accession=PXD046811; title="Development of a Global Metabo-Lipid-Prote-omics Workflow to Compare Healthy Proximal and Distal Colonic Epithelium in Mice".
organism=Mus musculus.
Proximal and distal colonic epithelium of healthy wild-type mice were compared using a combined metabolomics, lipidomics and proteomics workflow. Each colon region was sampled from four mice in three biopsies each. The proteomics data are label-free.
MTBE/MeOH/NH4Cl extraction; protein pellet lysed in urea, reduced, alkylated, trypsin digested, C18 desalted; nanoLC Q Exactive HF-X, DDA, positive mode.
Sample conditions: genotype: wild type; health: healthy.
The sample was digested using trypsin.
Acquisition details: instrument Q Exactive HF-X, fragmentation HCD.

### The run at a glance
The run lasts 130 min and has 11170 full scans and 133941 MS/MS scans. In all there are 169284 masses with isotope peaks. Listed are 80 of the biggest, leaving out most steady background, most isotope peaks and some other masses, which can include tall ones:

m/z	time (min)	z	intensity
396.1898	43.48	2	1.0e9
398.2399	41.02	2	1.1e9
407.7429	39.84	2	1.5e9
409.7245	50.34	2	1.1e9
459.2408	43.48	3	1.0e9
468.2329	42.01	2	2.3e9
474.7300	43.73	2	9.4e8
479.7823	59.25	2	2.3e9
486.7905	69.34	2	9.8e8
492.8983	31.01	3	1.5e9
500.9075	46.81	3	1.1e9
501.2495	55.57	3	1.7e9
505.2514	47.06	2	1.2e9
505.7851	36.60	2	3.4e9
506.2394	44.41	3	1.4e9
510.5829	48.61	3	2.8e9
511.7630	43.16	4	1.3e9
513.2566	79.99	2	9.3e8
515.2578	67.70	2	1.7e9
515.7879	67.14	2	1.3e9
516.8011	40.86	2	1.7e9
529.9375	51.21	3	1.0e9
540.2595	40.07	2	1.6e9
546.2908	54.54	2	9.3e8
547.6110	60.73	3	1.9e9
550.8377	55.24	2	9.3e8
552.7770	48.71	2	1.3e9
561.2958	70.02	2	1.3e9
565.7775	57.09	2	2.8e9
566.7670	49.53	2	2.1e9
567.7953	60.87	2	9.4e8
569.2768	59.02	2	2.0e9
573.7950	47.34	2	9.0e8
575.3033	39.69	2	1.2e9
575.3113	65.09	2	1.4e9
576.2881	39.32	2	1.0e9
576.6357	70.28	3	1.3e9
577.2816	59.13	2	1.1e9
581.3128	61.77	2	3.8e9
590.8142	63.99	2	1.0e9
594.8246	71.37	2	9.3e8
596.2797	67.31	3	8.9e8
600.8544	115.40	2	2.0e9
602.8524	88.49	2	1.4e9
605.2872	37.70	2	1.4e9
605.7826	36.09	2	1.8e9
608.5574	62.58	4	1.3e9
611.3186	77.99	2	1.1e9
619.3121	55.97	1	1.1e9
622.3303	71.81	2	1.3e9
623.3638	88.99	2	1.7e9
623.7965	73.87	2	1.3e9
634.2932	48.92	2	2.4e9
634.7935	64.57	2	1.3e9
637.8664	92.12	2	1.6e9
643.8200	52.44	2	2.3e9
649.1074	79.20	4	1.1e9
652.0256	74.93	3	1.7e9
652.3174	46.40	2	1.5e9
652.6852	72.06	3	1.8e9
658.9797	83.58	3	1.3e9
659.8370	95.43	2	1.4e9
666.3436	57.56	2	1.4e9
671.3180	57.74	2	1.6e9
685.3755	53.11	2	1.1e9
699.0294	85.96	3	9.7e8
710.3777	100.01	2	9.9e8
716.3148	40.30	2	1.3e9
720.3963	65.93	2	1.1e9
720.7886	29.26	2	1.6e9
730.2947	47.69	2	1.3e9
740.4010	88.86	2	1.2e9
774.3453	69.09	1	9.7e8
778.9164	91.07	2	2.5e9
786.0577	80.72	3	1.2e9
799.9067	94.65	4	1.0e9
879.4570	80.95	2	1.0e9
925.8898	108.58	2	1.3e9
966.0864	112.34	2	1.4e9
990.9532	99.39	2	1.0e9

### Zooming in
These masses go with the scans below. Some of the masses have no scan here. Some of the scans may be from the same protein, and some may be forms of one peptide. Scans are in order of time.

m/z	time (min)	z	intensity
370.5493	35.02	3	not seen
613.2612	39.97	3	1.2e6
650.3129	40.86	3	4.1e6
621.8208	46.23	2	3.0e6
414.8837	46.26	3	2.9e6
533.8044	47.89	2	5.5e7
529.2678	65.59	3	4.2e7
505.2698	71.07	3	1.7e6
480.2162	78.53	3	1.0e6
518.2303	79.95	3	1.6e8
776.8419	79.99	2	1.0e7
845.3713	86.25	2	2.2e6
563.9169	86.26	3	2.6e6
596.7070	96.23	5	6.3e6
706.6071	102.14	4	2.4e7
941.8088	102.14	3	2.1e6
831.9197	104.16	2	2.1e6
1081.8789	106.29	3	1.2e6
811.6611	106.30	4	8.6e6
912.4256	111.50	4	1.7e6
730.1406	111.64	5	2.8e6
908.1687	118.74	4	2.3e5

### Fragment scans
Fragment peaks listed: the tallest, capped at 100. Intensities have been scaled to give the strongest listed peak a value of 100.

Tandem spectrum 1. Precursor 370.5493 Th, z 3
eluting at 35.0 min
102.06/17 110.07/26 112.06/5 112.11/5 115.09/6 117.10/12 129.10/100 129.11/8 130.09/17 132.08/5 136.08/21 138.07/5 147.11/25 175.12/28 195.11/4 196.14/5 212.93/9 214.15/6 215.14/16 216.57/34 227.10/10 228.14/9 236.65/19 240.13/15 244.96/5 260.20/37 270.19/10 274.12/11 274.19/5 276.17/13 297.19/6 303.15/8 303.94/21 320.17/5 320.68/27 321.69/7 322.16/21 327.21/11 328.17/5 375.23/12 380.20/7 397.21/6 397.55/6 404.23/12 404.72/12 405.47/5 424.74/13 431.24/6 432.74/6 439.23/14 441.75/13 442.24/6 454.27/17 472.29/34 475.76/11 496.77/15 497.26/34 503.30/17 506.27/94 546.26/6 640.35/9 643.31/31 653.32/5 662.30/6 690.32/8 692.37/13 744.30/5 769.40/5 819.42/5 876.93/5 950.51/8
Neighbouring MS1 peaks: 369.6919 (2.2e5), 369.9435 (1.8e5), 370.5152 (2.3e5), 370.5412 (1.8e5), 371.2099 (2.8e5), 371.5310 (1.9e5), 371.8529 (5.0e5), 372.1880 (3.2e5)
Leading candidate: KVPEPSPVTR, very likely, 90%
What each peak is:
  102.06 Imm-E
  129.11 Imm-R
  175.12 y1
  228.14 y4-NH3^2+
  236.65 y4^2+
  276.17 y2
  375.23 y3
  454.27 b4
  472.29 y4

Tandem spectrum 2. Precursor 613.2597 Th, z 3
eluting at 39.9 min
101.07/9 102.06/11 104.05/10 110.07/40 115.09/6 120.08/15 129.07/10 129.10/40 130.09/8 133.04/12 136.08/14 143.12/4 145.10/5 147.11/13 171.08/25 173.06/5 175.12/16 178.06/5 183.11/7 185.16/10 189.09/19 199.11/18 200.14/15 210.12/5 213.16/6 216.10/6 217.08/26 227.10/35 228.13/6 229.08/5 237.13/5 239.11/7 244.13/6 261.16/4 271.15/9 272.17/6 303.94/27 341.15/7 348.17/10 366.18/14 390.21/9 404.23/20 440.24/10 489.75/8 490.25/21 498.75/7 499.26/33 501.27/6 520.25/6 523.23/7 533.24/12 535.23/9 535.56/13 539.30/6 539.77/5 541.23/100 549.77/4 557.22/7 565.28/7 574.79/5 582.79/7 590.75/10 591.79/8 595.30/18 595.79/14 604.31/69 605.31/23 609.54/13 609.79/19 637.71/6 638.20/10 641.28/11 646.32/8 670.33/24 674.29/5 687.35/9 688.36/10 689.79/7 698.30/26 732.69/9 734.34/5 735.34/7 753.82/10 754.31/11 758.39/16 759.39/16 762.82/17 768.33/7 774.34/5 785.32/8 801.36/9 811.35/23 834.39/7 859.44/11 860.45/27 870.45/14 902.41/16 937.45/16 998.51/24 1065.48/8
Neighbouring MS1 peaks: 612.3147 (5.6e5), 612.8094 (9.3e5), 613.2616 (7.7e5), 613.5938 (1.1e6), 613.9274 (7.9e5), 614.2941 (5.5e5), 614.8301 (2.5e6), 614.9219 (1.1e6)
Leading candidate: TDPENTDYTMEHGATR, near certain, 99%
What each peak is:
  102.06 Imm-E
  104.05 Imm-M
  110.07 Imm-H
  136.08 Imm-Y
  175.12 y1
  189.09 a2
  217.08 b2
  271.15 y5^2+
  341.15 int. PEN
  404.23 y4
  533.24 y9^2+
  557.22 b5
  590.75 y10^2+
  641.28 y11^2+
  670.33 y6
  689.79 y12-NH3^2+
  698.30 y12^2+
  753.82 y13-H2O^2+
  754.31 y13-NH3^2+
  762.82 y13^2+
  801.36 y7
  811.35 y14^2+
  902.41 y8
  1065.48 y9

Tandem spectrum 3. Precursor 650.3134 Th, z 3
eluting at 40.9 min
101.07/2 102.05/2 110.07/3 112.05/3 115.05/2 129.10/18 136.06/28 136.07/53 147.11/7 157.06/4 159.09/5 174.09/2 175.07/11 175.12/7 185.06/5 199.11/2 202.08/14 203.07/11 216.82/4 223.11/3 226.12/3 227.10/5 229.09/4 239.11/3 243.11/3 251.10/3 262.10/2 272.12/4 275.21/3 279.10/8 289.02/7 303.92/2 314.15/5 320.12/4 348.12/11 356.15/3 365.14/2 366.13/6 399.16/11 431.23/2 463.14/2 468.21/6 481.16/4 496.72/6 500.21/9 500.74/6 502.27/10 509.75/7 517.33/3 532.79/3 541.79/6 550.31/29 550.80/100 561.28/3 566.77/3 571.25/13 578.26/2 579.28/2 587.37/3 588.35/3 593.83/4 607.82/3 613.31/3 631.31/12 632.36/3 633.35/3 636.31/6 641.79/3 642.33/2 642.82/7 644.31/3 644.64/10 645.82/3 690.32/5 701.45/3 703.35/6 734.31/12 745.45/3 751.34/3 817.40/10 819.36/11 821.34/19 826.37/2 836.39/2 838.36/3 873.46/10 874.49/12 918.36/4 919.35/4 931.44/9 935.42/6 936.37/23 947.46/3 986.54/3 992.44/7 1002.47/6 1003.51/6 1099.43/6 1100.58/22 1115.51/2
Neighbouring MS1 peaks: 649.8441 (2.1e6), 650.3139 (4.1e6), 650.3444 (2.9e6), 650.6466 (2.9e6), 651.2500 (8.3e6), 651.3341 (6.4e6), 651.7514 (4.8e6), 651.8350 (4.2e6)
Leading candidate: RQFEEEKANWEAQQR, near certain, 99%
What each peak is:
  101.07 Imm-Q
  102.05 Imm-E
  159.09 Imm-W
  175.12 y1
  431.23 y3
  500.74 b8-H2O^2+
  502.27 y4
  509.75 b8^2+
  561.28 b4
  566.77 b9^2+
  613.31 y5-H2O
  631.31 y5
  644.31 prec-H2O^3+
  644.64 prec-NH3^3+
  690.32 b5
  751.34 b12-NH3^2+
  817.40 y6
  819.36 b6
  931.44 y7
  947.46 b7
  1002.47 y8
  1115.51 b9-NH3

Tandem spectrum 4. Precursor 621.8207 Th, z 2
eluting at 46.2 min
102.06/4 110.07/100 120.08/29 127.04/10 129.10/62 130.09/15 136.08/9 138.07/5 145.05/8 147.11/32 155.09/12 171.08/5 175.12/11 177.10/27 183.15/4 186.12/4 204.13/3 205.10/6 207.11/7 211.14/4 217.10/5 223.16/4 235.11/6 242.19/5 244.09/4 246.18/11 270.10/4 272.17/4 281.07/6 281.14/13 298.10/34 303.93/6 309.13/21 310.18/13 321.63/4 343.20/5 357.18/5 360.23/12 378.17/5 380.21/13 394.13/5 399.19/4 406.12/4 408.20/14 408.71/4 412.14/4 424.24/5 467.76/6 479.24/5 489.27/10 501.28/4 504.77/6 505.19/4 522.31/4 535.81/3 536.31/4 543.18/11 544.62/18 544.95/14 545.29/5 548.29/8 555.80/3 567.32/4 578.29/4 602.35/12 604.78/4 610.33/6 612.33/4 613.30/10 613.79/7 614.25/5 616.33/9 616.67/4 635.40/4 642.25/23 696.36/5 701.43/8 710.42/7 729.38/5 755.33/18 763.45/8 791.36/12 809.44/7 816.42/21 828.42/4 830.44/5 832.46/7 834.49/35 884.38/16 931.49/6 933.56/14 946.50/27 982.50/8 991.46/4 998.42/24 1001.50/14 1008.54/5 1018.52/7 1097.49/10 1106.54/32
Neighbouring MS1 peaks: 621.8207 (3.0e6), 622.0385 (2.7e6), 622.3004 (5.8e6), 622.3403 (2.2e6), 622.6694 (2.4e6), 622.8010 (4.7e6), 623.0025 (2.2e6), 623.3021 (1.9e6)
Leading candidate: FSAQLEKEYK, very likely, 90%
What each peak is:
  102.06 Imm-E
  120.08 Imm-F
  129.10 y1-H2O
  130.09 y1-NH3
  136.08 Imm-Y
  147.11 y1
  207.11 a2
  217.10 b2-H2O
  235.11 b2
  310.18 y2
  504.77 y8^2+
  548.29 y9^2+
  567.32 y4
  696.36 y5
  809.44 y6
  1008.54 y8

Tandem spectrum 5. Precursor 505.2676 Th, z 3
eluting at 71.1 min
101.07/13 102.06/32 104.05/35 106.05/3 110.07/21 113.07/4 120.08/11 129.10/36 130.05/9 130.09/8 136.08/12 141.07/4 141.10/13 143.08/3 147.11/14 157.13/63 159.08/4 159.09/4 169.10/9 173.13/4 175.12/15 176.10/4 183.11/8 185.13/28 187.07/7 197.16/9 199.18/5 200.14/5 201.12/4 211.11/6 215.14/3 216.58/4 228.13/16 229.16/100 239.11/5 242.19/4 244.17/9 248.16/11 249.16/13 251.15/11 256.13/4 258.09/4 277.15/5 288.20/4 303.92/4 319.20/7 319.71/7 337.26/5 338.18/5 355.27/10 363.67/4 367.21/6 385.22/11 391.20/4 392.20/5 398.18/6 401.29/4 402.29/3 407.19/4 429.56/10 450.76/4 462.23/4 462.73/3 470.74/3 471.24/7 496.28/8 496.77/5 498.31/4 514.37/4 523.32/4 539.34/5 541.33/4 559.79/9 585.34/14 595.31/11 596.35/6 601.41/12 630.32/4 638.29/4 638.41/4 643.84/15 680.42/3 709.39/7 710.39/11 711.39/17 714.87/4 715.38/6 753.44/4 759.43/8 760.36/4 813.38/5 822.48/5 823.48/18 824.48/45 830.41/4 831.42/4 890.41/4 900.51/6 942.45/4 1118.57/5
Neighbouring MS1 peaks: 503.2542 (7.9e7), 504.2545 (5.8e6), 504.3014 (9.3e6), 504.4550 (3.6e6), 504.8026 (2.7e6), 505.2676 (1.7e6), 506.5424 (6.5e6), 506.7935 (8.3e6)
Leading candidate: INPASMFDVHVKR, very likely, 90%
What each peak is:
  104.05 Imm-M
  110.07 Imm-H
  120.08 Imm-F
  175.12 y1
  200.14 a2
  211.11 b2-NH3
  228.13 b2
  319.71 y5^2+
  402.29 y3
  429.56 y11^3+
  450.76 y7^2+
  539.34 y4
  559.79 y9^2+
  595.31 y10^2+
  638.41 y5
  643.84 y11^2+
  753.44 y6
  900.51 y7
  1118.57 y9
Looks chimeric with: KLLEGEESRLESGMQNMSIHTK/5 at m/z 504.26, with y1 147.11, b2 242.19, y2 248.16, b3 355.27, y3 385.22, b5 541.33, y5 585.34

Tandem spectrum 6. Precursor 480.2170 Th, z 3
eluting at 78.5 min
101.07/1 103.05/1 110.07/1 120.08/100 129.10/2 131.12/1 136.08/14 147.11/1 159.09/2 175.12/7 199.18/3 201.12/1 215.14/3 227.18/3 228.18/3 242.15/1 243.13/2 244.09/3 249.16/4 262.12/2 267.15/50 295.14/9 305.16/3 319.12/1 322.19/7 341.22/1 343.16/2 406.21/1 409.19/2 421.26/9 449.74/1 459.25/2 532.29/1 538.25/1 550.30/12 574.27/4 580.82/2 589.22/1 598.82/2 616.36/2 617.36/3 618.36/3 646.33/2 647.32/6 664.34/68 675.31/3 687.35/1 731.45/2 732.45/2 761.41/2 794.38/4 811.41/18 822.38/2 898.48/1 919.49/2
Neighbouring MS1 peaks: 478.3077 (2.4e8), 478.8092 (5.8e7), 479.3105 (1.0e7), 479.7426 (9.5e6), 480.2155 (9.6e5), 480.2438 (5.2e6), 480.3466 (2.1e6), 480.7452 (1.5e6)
Leading candidate: C(+57.02)WQNYLDFHR, likely, 65%
What each peak is:
  101.07 Imm-Q
  110.07 Imm-H
  120.08 Imm-F
  136.08 Imm-Y
  159.09 Imm-W
  175.12 y1
  319.12 a2
  459.25 y3
  538.25 y8-NH3^2+
  574.27 y4
  589.22 b4
  687.35 y5

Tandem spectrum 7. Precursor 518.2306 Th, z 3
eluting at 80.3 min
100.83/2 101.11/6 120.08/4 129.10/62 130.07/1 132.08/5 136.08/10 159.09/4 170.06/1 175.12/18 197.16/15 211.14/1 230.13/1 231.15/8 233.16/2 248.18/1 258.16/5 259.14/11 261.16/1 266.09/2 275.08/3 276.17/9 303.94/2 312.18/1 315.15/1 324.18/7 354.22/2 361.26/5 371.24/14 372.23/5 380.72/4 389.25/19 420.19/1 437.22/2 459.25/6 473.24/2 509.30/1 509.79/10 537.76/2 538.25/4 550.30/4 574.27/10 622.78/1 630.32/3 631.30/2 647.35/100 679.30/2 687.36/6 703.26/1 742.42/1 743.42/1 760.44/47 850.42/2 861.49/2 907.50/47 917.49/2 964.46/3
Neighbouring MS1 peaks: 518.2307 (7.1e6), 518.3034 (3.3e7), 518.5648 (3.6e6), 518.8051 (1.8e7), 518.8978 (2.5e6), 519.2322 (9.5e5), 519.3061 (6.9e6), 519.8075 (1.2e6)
Leading candidate: NC(+57.02)WQNYLDFHR, near certain, 99%
What each peak is:
  120.08 Imm-F
  136.08 Imm-Y
  159.09 Imm-W
  175.12 y1
  230.13 y3^2+
  275.08 b2
  312.18 y2
  459.25 y3
  537.76 y8-H2O^2+
  538.25 y8-NH3^2+
  574.27 y4
  687.36 y5
  703.26 b5
  850.42 y6
  964.46 y7
Looks chimeric with: KFLPLFDR/2 at m/z 518.30, with b2 276.17, b3 389.25, y3 437.22, y4 550.30, y5 647.35, y6 760.44, b7 861.49, y7 907.50

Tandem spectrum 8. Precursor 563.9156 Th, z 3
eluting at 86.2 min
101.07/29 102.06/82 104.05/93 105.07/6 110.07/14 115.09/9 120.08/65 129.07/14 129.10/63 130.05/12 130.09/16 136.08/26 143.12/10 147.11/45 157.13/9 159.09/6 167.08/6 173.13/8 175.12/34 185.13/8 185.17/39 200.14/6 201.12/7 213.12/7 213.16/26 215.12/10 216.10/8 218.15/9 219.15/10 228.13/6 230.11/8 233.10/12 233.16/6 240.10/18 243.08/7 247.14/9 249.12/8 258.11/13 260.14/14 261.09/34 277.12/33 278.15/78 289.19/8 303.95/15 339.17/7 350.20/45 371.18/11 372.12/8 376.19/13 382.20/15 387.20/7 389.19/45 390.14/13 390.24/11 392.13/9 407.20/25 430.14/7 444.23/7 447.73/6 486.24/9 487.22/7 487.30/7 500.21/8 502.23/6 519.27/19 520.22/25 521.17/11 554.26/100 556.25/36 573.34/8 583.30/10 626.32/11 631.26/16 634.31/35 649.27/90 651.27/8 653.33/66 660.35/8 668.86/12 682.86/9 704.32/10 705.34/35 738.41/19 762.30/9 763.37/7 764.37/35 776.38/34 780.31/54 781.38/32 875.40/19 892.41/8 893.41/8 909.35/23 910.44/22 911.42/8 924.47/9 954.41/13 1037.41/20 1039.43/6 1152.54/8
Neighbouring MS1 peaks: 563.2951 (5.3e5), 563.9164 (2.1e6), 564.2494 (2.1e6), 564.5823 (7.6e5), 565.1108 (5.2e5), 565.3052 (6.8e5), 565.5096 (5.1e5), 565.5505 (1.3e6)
Leading candidate: KMEMEMEQVFEMK, near certain, 99%
What each peak is:
  101.07 Imm-Q
  102.06 Imm-E
  104.05 Imm-M
  120.08 Imm-F
  129.10 y1-H2O
  130.09 y1-NH3
  147.11 y1
  200.14 int. QV-CO
  219.15 int. VF-CO
  228.13 int. QV
  230.11 int. EQ-CO
  233.10 int. ME-CO
  240.10 int. EQ-H2O
  243.08 int. ME-H2O
  247.14 int. VF
  249.12 int. FE-CO
  258.11 int. EQ
  260.14 b2
  261.09 int. ME
  277.12 int. FE
  278.15 y2
  371.18 b3-H2O
  376.19 int. VFE
  382.20 y6-H2O^2+
  389.19 b3
  392.13 int. MEM
  407.20 y3
  520.22 b4
  554.26 y4
  631.26 b5-H2O
  649.27 b5
  653.33 y5
  762.30 b6-H2O
  763.37 y6-H2O
  764.37 y6-NH3
  780.31 b6
  893.41 y7-NH3
  909.35 b7
  910.44 y7
  1037.41 b8
Looks chimeric with: VLEELHKAEDSLLAADETAAK/4 at m/z 564.05, with b2 213.16, y2 218.15, y3 289.19, y4 390.24, y5 519.27, y6 634.31, y7 705.34, y8 776.38

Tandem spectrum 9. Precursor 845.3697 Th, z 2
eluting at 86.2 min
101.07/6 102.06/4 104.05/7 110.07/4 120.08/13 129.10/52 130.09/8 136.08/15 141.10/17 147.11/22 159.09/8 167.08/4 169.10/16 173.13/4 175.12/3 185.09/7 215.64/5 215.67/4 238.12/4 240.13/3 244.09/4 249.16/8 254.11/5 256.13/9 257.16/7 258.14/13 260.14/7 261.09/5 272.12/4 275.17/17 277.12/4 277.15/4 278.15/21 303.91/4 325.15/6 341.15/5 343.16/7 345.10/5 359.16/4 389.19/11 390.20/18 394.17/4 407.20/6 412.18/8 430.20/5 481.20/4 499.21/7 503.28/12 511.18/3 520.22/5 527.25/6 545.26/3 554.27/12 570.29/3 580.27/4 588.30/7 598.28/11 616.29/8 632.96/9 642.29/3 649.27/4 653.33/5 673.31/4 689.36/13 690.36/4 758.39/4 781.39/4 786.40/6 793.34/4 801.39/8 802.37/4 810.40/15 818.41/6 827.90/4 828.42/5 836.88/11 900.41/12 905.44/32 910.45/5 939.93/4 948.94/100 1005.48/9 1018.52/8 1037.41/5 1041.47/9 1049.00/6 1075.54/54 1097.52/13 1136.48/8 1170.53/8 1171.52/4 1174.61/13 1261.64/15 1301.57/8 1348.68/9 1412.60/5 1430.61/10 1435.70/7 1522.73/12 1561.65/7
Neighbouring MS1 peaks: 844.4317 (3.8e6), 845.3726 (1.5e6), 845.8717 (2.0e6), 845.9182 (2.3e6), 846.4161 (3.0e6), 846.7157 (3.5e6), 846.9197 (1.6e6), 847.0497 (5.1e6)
The same neutral mass as scan 8, in a different charge state and at about the same time. Shared peaks include scan 8's b4, b5, b8, y1, y2, y3, y4 and y5.
Leading candidate: KMEMEMEQVFEMK, near certain, 99%
What each peak is:
  101.07 Imm-Q
  102.06 Imm-E
  104.05 Imm-M
  120.08 Imm-F
  129.10 y1-H2O
  130.09 y1-NH3
  147.11 y1
  260.14 b2
  278.15 y2
  389.19 b3
  407.20 y3
  520.22 b4
  554.27 y4
  642.29 b10^2+
  649.27 b5
  653.33 y5
  781.39 y6
  1037.41 b8
  1041.47 y8
  1136.48 b9
  1170.53 y9
  1301.57 y10
  1412.60 b11
  1430.61 y11
  1561.65 y12

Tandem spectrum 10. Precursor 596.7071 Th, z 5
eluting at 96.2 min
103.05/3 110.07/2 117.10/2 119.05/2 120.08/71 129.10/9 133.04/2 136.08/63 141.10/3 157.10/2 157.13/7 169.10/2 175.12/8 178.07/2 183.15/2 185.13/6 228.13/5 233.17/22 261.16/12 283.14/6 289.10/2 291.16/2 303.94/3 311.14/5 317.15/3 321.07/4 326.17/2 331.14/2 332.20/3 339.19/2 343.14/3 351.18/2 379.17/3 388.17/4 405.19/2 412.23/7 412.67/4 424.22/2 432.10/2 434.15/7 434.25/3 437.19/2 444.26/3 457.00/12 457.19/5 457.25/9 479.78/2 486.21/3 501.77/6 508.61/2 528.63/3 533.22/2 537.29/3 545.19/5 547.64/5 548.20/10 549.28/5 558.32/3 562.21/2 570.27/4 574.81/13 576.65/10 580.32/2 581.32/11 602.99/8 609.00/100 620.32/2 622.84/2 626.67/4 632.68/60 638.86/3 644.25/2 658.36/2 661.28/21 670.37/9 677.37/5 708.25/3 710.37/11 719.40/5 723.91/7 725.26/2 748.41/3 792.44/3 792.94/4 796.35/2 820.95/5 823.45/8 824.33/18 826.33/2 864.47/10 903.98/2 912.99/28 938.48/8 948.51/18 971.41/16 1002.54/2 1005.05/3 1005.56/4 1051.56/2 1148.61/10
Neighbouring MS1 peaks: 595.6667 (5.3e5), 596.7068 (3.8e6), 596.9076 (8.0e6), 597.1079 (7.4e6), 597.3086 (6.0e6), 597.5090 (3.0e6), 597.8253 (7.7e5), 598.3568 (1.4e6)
Leading candidate: VQC(+57.02)C(+57.02)LYFIAPSGHGLKPLDIEFMKR, near certain, 99%
What each peak is:
  110.07 Imm-H
  120.08 Imm-F
  133.04 Imm-C(cam)
  136.08 Imm-Y
  141.10 int. AP-CO
  157.13 int. IA-CO
  169.10 int. AP
  175.12 y1
  185.13 int. IA
  228.13 b2
  233.17 int. FI-CO
  261.16 int. FI
  283.14 int. YF-CO
  289.10 int. QC(+57.02)
  291.16 y4^2+
  311.14 int. YF
  321.07 int. C(+57.02)C(+57.02)
  326.17 int. PLD
  332.20 int. FIA
  379.17 int. PSGH
  388.17 b3
  412.23 y6^2+
  424.22 int. LYF
  434.15 int. C(+57.02)C(+57.02)L
  434.25 y3
  437.19 int. C(+57.02)LY
  528.63 y13^3+
  547.64 y14^3+
  548.20 b4
  549.28 int. PSGHGL
  562.21 int. QC(+57.02)C(+57.02)L
  574.81 y9^2+
  576.65 y15^3+
  581.32 y4
  609.00 y16^3+
  632.68 y17^3+
  638.86 y10^2+
  644.25 b5-NH3
  661.28 b5
  670.37 y18^3+
  710.37 y5
  719.40 y19^3+
  723.91 y12^2+
  792.44 y13^2+
  792.94 y13^2+ isotope
  820.95 y14^2+
  823.45 y6
  864.47 y15^2+
  903.98 y16-H2O^2+
  912.99 y16^2+
  938.48 y7
  948.51 y17^2+
  971.41 b7
  1005.05 y18^2+
  1005.56 y18^2+ isotope
  1051.56 y8
  1148.61 y9

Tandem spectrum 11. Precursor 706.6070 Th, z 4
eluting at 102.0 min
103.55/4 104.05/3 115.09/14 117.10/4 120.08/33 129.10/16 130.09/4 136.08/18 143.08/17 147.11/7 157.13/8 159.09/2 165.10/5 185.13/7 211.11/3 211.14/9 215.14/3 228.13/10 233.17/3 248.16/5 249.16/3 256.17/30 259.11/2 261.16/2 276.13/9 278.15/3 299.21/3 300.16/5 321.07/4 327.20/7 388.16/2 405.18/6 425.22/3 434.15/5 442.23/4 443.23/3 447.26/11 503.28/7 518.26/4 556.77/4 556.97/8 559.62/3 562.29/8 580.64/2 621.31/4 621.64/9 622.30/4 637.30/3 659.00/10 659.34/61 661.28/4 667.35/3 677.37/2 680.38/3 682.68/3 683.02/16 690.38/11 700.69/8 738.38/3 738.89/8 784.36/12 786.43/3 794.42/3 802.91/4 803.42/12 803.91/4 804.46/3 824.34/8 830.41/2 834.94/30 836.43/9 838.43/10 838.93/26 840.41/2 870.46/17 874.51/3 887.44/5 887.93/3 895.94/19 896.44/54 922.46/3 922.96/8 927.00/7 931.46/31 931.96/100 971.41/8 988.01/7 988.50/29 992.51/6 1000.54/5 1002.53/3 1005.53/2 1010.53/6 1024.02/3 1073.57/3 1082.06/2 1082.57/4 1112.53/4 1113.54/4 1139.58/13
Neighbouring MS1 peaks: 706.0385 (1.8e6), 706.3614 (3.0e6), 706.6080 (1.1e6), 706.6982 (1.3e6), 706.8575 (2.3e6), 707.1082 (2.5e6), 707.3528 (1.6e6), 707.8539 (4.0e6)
Against scan 10, the neutral mass is about 156.10 Da lighter. Shared peaks include scan 10's b2, b3, b5 and b7. Moved by the same mass, divided by the ion's charge: that scan's y3 to 278.15 (y2 here), y4 to 425.22 (y3 here), y6 to 667.35 (y5 here), y9 to 992.51 (y8 here), y16^2+ to 834.94 (y15^2+ here).
Leading candidate: VQC(+57.02)C(+57.02)LYFIAPSGHGLKPLDIEFMK, near certain, 99%
What each peak is:
  104.05 Imm-M
  120.08 Imm-F
  129.10 y1-H2O
  130.09 y1-NH3
  136.08 Imm-Y
  147.11 y1
  211.11 b2-NH3
  228.13 b2
  278.15 y2
  299.21 int. GLK
  388.16 b3
  425.22 y3
  434.15 int. C(+57.02)C(+57.02)L
  556.97 y15^3+
  580.64 y16^3+
  661.28 b5
  667.35 y5
  824.34 b6
  834.94 y15^2+
  870.46 y16^2+
  927.00 y17^2+
  971.41 b7
  992.51 y8
  1000.54 y18^2+
  1082.06 y19^2+
  1082.57 y19^2+ isotope

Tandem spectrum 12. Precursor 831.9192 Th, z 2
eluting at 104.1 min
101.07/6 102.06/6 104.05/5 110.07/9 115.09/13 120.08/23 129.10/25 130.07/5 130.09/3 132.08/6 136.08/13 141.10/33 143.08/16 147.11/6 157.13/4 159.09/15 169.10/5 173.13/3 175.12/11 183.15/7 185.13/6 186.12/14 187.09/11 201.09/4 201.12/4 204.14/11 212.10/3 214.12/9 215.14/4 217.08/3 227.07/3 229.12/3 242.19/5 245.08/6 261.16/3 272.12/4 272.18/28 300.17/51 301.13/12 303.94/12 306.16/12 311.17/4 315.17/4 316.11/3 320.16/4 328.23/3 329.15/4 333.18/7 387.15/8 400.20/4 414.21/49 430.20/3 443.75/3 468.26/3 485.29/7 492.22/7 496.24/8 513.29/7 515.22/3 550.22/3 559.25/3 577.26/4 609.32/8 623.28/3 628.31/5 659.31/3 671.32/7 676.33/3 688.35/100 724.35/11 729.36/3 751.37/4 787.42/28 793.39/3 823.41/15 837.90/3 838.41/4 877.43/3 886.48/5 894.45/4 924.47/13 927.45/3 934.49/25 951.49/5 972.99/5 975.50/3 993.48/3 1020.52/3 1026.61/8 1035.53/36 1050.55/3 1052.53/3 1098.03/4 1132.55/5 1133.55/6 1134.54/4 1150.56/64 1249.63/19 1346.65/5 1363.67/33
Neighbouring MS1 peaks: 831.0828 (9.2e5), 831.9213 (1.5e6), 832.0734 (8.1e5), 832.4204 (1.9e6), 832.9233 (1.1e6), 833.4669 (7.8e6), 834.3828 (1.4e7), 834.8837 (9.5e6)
Leading candidate: LWNVDTFVPVGEMR, near certain, 99%
What each peak is:
  102.06 Imm-E
  104.05 Imm-M
  120.08 Imm-F
  159.09 Imm-W
  175.12 y1
  186.12 int. NV-CO
  214.12 int. NV
  217.08 int. DT
  272.18 a2
  300.17 b2
  301.13 int. WN
  306.16 y2
  329.15 int. NVD
  400.20 int. WNV
  414.21 b3
  430.20 int. NVDT
  485.29 a4
  492.22 y4
  513.29 b4
  515.22 int. WNVD
  628.31 b5
  671.32 y6-NH3
  688.35 y6
  729.36 b6
  787.42 y7
  823.41 prec-NH3^2+
  934.49 y8
  975.50 b8
  1035.53 y9
  1132.55 y10-H2O
  1133.55 y10-H2O isotope
  1150.56 y10
  1249.63 y11
  1346.65 y12-NH3
  1363.67 y12
Looks chimeric with: AAEDYGVIKTDMFQTVDLYEGK/3 at m/z 831.74, with b2 143.08, y1 147.11, y2 204.14, b3 272.12, y3 333.18, b4 387.15, y4 496.24, b5 550.22, y5 609.32, y6 724.35, y8 924.47, y9 1052.53

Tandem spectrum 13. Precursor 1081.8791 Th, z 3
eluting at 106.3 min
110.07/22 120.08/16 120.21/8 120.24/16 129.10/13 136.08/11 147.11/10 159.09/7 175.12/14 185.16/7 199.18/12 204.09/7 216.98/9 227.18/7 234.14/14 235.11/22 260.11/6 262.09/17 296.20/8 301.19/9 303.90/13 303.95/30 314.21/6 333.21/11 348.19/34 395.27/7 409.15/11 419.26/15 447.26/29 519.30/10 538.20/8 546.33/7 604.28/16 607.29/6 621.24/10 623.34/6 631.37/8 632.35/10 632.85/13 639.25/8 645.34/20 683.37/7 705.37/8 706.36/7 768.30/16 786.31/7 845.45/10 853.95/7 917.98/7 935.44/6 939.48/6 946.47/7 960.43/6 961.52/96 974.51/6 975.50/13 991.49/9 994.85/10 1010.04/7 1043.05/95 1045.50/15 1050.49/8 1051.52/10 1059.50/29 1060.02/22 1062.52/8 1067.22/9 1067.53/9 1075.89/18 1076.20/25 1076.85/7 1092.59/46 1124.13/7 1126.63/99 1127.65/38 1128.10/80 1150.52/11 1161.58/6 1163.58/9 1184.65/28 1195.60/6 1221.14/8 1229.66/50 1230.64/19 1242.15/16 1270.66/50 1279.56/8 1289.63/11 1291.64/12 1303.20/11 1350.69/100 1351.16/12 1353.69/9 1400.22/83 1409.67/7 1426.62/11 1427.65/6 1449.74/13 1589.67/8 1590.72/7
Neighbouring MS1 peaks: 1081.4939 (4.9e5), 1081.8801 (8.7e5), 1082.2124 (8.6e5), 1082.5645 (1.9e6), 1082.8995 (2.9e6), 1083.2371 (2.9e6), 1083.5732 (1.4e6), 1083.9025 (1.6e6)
Leading candidate: TC(+57.02)FETFPDKVAIQLNDTHPALSIPELMR, near certain, 99%
What each peak is:
  110.07 Imm-H
  120.08 Imm-F
  175.12 y1
  262.09 b2
  296.20 int. LSI-H2O
  314.21 int. LSI
  409.15 b3
  538.20 b4
  604.28 b10-H2O^2+
  621.24 b5-H2O
  623.34 y11-H2O^2+
  632.35 y11^2+
  632.85 y11^2+ isotope
  639.25 b5
  645.34 y5
  768.30 b6-H2O
  786.31 b6
  845.45 y7
  853.95 y15^2+
  917.98 y16^2+
  974.51 y17^2+
  994.85 y26^3+
  1010.04 y18^2+
  1050.49 b18-H2O^2+
  1059.50 b18^2+
  1075.89 prec-H2O^3+
  1076.20 prec-NH3^3+
  1126.63 y10
  1221.14 y22-NH3^2+
  1229.66 y22^2+
  1279.56 b11-NH3
  1291.64 b23-NH3^2+
  1303.20 y23^2+
  1353.69 y24^2+
  1409.67 b12
Looks chimeric with: YALVVC(+57.02)GDIAVYPSGNARPTGGAGAVAMLIGPK/3 at m/z 1082.57, with y1 147.11, b2 235.11, y3 301.19, b3 348.19, b4 447.26, b5 546.33, b6 706.36, b9 991.49

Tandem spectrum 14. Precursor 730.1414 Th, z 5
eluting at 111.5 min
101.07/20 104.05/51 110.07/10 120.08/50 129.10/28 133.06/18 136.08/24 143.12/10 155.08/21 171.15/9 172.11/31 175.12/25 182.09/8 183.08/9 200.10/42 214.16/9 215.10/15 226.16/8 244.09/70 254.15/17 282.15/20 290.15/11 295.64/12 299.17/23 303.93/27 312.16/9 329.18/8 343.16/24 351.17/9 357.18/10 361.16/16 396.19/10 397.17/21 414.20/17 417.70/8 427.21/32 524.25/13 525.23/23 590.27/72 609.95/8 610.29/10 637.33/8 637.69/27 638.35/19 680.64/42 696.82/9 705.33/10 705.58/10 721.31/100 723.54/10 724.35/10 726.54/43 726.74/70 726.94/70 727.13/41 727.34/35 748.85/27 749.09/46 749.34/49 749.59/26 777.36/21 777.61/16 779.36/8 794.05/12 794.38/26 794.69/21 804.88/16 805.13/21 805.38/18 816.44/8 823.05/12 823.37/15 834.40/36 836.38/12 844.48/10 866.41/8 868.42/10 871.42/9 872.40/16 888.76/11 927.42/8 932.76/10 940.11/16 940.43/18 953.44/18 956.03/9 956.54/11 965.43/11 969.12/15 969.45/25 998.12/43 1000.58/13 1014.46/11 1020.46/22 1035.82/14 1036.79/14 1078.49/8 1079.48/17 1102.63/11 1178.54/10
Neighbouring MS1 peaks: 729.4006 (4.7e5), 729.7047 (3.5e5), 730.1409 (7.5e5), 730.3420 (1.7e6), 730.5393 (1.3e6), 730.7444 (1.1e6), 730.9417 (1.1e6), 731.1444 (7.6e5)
Leading candidate: QAVDQISSGFFSPKDPDC(+57.02)FKDVVNMLMYHDR, near certain, 99%
What each peak is:
  101.07 a1
  104.05 Imm-M
  110.07 Imm-H
  120.08 Imm-F
  136.08 Imm-Y
  172.11 a2
  175.12 y1
  182.09 b2-H2O
  183.08 b2-NH3
  200.10 b2
  215.10 int. VD
  226.16 int. PK
  244.09 int. DQ
  282.15 b3-NH3
  290.15 y2
  295.64 y4^2+
  299.17 b3
  329.18 int. QIS
  343.16 int. VDQ
  357.18 int. DQI
  361.16 y5^2+
  396.19 b4-H2O
  397.17 b4-NH3
  414.20 b4
  417.70 y6^2+
  427.21 y3
  524.25 b5-H2O
  525.23 b5-NH3
  590.27 y4
  609.95 y14^3+
  610.29 y14^3+ isotope
  637.33 b6-H2O
  680.64 y16^3+
  696.82 y11^2+
  721.31 y5
  726.54 prec-H2O^5+
  726.74 prec-NH3^5+
  726.94 prec-NH3^5+ isotope
  794.05 y19^3+
  794.38 y19^3+ isotope
  823.05 y20^3+
  834.40 y6
  868.42 b9-H2O
  940.11 y23^3+
  965.43 y7
  969.12 y24^3+
  998.12 y25^3+
  1020.46 y16^2+
  1035.82 y26^3+
  1078.49 y27^3+
  1079.48 y8
  1178.54 y9

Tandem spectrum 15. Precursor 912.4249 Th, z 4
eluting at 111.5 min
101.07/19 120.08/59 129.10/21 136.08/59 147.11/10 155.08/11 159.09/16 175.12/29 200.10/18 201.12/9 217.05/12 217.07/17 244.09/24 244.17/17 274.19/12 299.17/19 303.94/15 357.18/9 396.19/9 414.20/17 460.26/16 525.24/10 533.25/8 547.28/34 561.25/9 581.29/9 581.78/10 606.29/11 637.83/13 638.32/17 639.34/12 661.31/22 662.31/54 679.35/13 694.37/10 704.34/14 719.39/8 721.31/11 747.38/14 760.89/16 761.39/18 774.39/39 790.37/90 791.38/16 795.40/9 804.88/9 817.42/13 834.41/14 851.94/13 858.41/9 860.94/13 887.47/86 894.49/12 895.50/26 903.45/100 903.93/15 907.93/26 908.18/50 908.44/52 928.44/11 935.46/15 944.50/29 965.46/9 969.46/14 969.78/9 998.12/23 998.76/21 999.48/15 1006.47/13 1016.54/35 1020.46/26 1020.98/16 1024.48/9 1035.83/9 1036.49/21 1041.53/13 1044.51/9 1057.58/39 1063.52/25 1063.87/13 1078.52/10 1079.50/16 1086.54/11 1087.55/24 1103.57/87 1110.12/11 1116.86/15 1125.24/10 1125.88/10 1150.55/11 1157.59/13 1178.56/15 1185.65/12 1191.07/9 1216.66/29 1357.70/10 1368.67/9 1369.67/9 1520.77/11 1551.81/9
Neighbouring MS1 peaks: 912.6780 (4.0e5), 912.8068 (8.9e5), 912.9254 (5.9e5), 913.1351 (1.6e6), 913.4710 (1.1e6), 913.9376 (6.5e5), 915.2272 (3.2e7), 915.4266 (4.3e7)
Same neutral mass as scan 14, in a different charge state and at about the same time. Recurring here: scan 14's y5, y6, y7, y8, y9, y16^2+, y25^3+ and y26^3+.
Leading candidate: QAVDQISSGFFSPKDPDC(+57.02)FKDVVNMLMYHDR, very likely, 90%
What each peak is:
  101.07 a1
  120.08 Imm-F
  136.08 Imm-Y
  175.12 y1
  200.10 b2
  299.17 b3
  357.18 int. DQI
  396.19 b4-H2O
  414.20 b4
  525.24 b5-NH3
  638.32 b6-NH3
  721.31 y5
  795.40 b15-H2O^2+
  834.41 y6
  907.93 prec-H2O^4+
  908.18 prec-NH3^4+
  908.44 prec-NH3^4+ isotope
  965.46 y7
  998.12 y25^3+
  1020.46 y16^2+
  1035.83 y26^3+
  1078.52 y27^3+
  1079.50 y8
  1116.86 y28^3+
  1178.56 y9
  1520.77 y12
Looks chimeric with: RNDFQLIGIQDGYLSLLQDSGEVR/3 at m/z 912.80, with y2 274.19, y4 460.26, b4 533.25, y7 790.37, b8 944.50, b9 1057.58, y10 1103.57, b10 1185.65, y11 1216.66, b12 1357.70

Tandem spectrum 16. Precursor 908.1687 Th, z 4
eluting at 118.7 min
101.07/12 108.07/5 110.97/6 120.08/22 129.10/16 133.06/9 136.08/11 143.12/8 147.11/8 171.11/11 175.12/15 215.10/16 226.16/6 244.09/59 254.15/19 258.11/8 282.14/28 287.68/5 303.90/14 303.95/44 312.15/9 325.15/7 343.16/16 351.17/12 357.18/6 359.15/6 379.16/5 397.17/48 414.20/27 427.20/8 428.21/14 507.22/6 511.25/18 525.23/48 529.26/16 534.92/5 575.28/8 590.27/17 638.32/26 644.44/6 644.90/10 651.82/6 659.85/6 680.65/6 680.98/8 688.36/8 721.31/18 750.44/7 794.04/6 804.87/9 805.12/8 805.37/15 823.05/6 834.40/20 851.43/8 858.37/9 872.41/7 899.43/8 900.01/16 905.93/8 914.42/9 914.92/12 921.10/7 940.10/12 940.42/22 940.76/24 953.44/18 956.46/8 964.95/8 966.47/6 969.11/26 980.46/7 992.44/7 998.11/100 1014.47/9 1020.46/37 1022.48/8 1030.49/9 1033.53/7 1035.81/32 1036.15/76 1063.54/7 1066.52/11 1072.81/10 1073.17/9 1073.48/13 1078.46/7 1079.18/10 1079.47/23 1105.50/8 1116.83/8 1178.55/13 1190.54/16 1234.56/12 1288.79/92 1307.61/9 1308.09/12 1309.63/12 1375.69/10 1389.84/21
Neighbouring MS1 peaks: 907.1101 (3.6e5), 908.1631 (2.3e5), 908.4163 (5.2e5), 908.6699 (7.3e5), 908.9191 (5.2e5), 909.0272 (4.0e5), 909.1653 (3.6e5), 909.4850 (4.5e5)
Compared with scan 15, the neutral mass is about 17.02 Da lighter. Recurring here: that scan's y1, y5, y6, y9, y16^2+, y25^3+, y26^3+ and y28^3+. Moved by the same mass: scan 15's b3 to 282.14, b4 to 397.17.
Leading candidate: (-17.03)-QAVDQISSGFFSPKDPDC(+57.02)FKDVVNMLMYHDR, near certain, 99%
What each peak is:
  101.07 Imm-Q
  120.08 Imm-F
  136.08 Imm-Y
  175.12 y1
  254.15 a3
  282.14 b3
  343.16 int. VDQ
  357.18 int. DQI
  379.16 b4-H2O
  397.17 b4
  414.20 int. AVDQ
  427.20 y3
  507.22 b5-H2O
  525.23 b5
  590.27 y4
  638.32 b6
  680.65 y16^3+
  680.98 y16^3+ isotope
  721.31 y5
  794.04 y19^3+
  823.05 y20^3+
  834.40 y6
  914.42 y14^2+
  914.92 y14^2+ isotope
  921.10 y22^3+
  940.10 y23^3+
  969.11 y24^3+
  998.11 y25^3+
  1020.46 y16^2+
  1035.81 y26^3+
  1036.15 y26^3+ isotope
  1079.47 y8
  1116.83 y28^3+
  1178.55 y9
  1190.54 y19^2+
  1307.61 y21^2+
Looks chimeric with: VAEQTPLSALYLASLIK/2 at m/z 909.03, with y1 147.11, b2 171.11, b4 428.21, b5 529.26, y6 644.44, y12 1288.79, y13 1389.84

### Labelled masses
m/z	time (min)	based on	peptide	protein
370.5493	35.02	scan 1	KVPEPSPVTR	Kif21a
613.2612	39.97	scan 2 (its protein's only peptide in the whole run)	TDPENTDYTMEHGATR	Yju2 (rests on one peptide)
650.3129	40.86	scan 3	RQFEEEKANWEAQQR	Septin7
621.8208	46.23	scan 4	FSAQLEKEYK	Pygb
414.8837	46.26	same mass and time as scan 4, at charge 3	FSAQLEKEYK	Pygb
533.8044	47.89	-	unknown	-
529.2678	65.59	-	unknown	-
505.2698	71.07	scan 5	INPASMFDVHVKR	Pygb
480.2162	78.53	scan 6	C(+57.02)WQNYLDFHR (uncertain)	Cox6b1, if the peptide is right
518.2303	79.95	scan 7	NC(+57.02)WQNYLDFHR	Cox6b1
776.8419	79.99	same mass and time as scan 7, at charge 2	NC(+57.02)WQNYLDFHR	Cox6b1
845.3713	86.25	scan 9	KMEMEMEQVFEMK	Septin7
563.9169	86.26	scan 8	KMEMEMEQVFEMK	Septin7
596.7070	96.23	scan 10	VQC(+57.02)C(+57.02)LYFIAPSGHGLKPLDIEFMKR	Septin7
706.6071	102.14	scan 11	VQC(+57.02)C(+57.02)LYFIAPSGHGLKPLDIEFMK	Septin7
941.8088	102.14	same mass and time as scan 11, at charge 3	VQC(+57.02)C(+57.02)LYFIAPSGHGLKPLDIEFMK	Septin7
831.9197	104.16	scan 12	LWNVDTFVPVGEMR	Kif21a
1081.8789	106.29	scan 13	TC(+57.02)FETFPDKVAIQLNDTHPALSIPELMR	Pygb
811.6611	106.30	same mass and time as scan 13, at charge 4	TC(+57.02)FETFPDKVAIQLNDTHPALSIPELMR	Pygb
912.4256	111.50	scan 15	QAVDQISSGFFSPKDPDC(+57.02)FKDVVNMLMYHDR	Pygb
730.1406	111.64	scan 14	QAVDQISSGFFSPKDPDC(+57.02)FKDVVNMLMYHDR	Pygb
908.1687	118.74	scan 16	(-17.03)-QAVDQISSGFFSPKDPDC(+57.02)FKDVVNMLMYHDR	Pygb

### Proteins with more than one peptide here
- Scans 1 and 12: 2 peptides of Kinesin-like protein KIF21A (Kif21a, Q9QXL2). These scans cover residues 1236-1245 and 1608-1621 of its 1672 residues.
- Scans 3, 8, 9, 10 and 11: 4 peptides of Septin-7 (Septin7, O55131). These scans cover residues 157-181, 351-363 and 401-415 of its 436 residues.
- Scans 4, 5, 13, 14, 15 and 16: 4 peptides of Glycogen phosphorylase, brain form (Pygb, Q8CI94). These scans cover residues 325-352, 546-555, 558-570 and 741-771 of its 843 residues.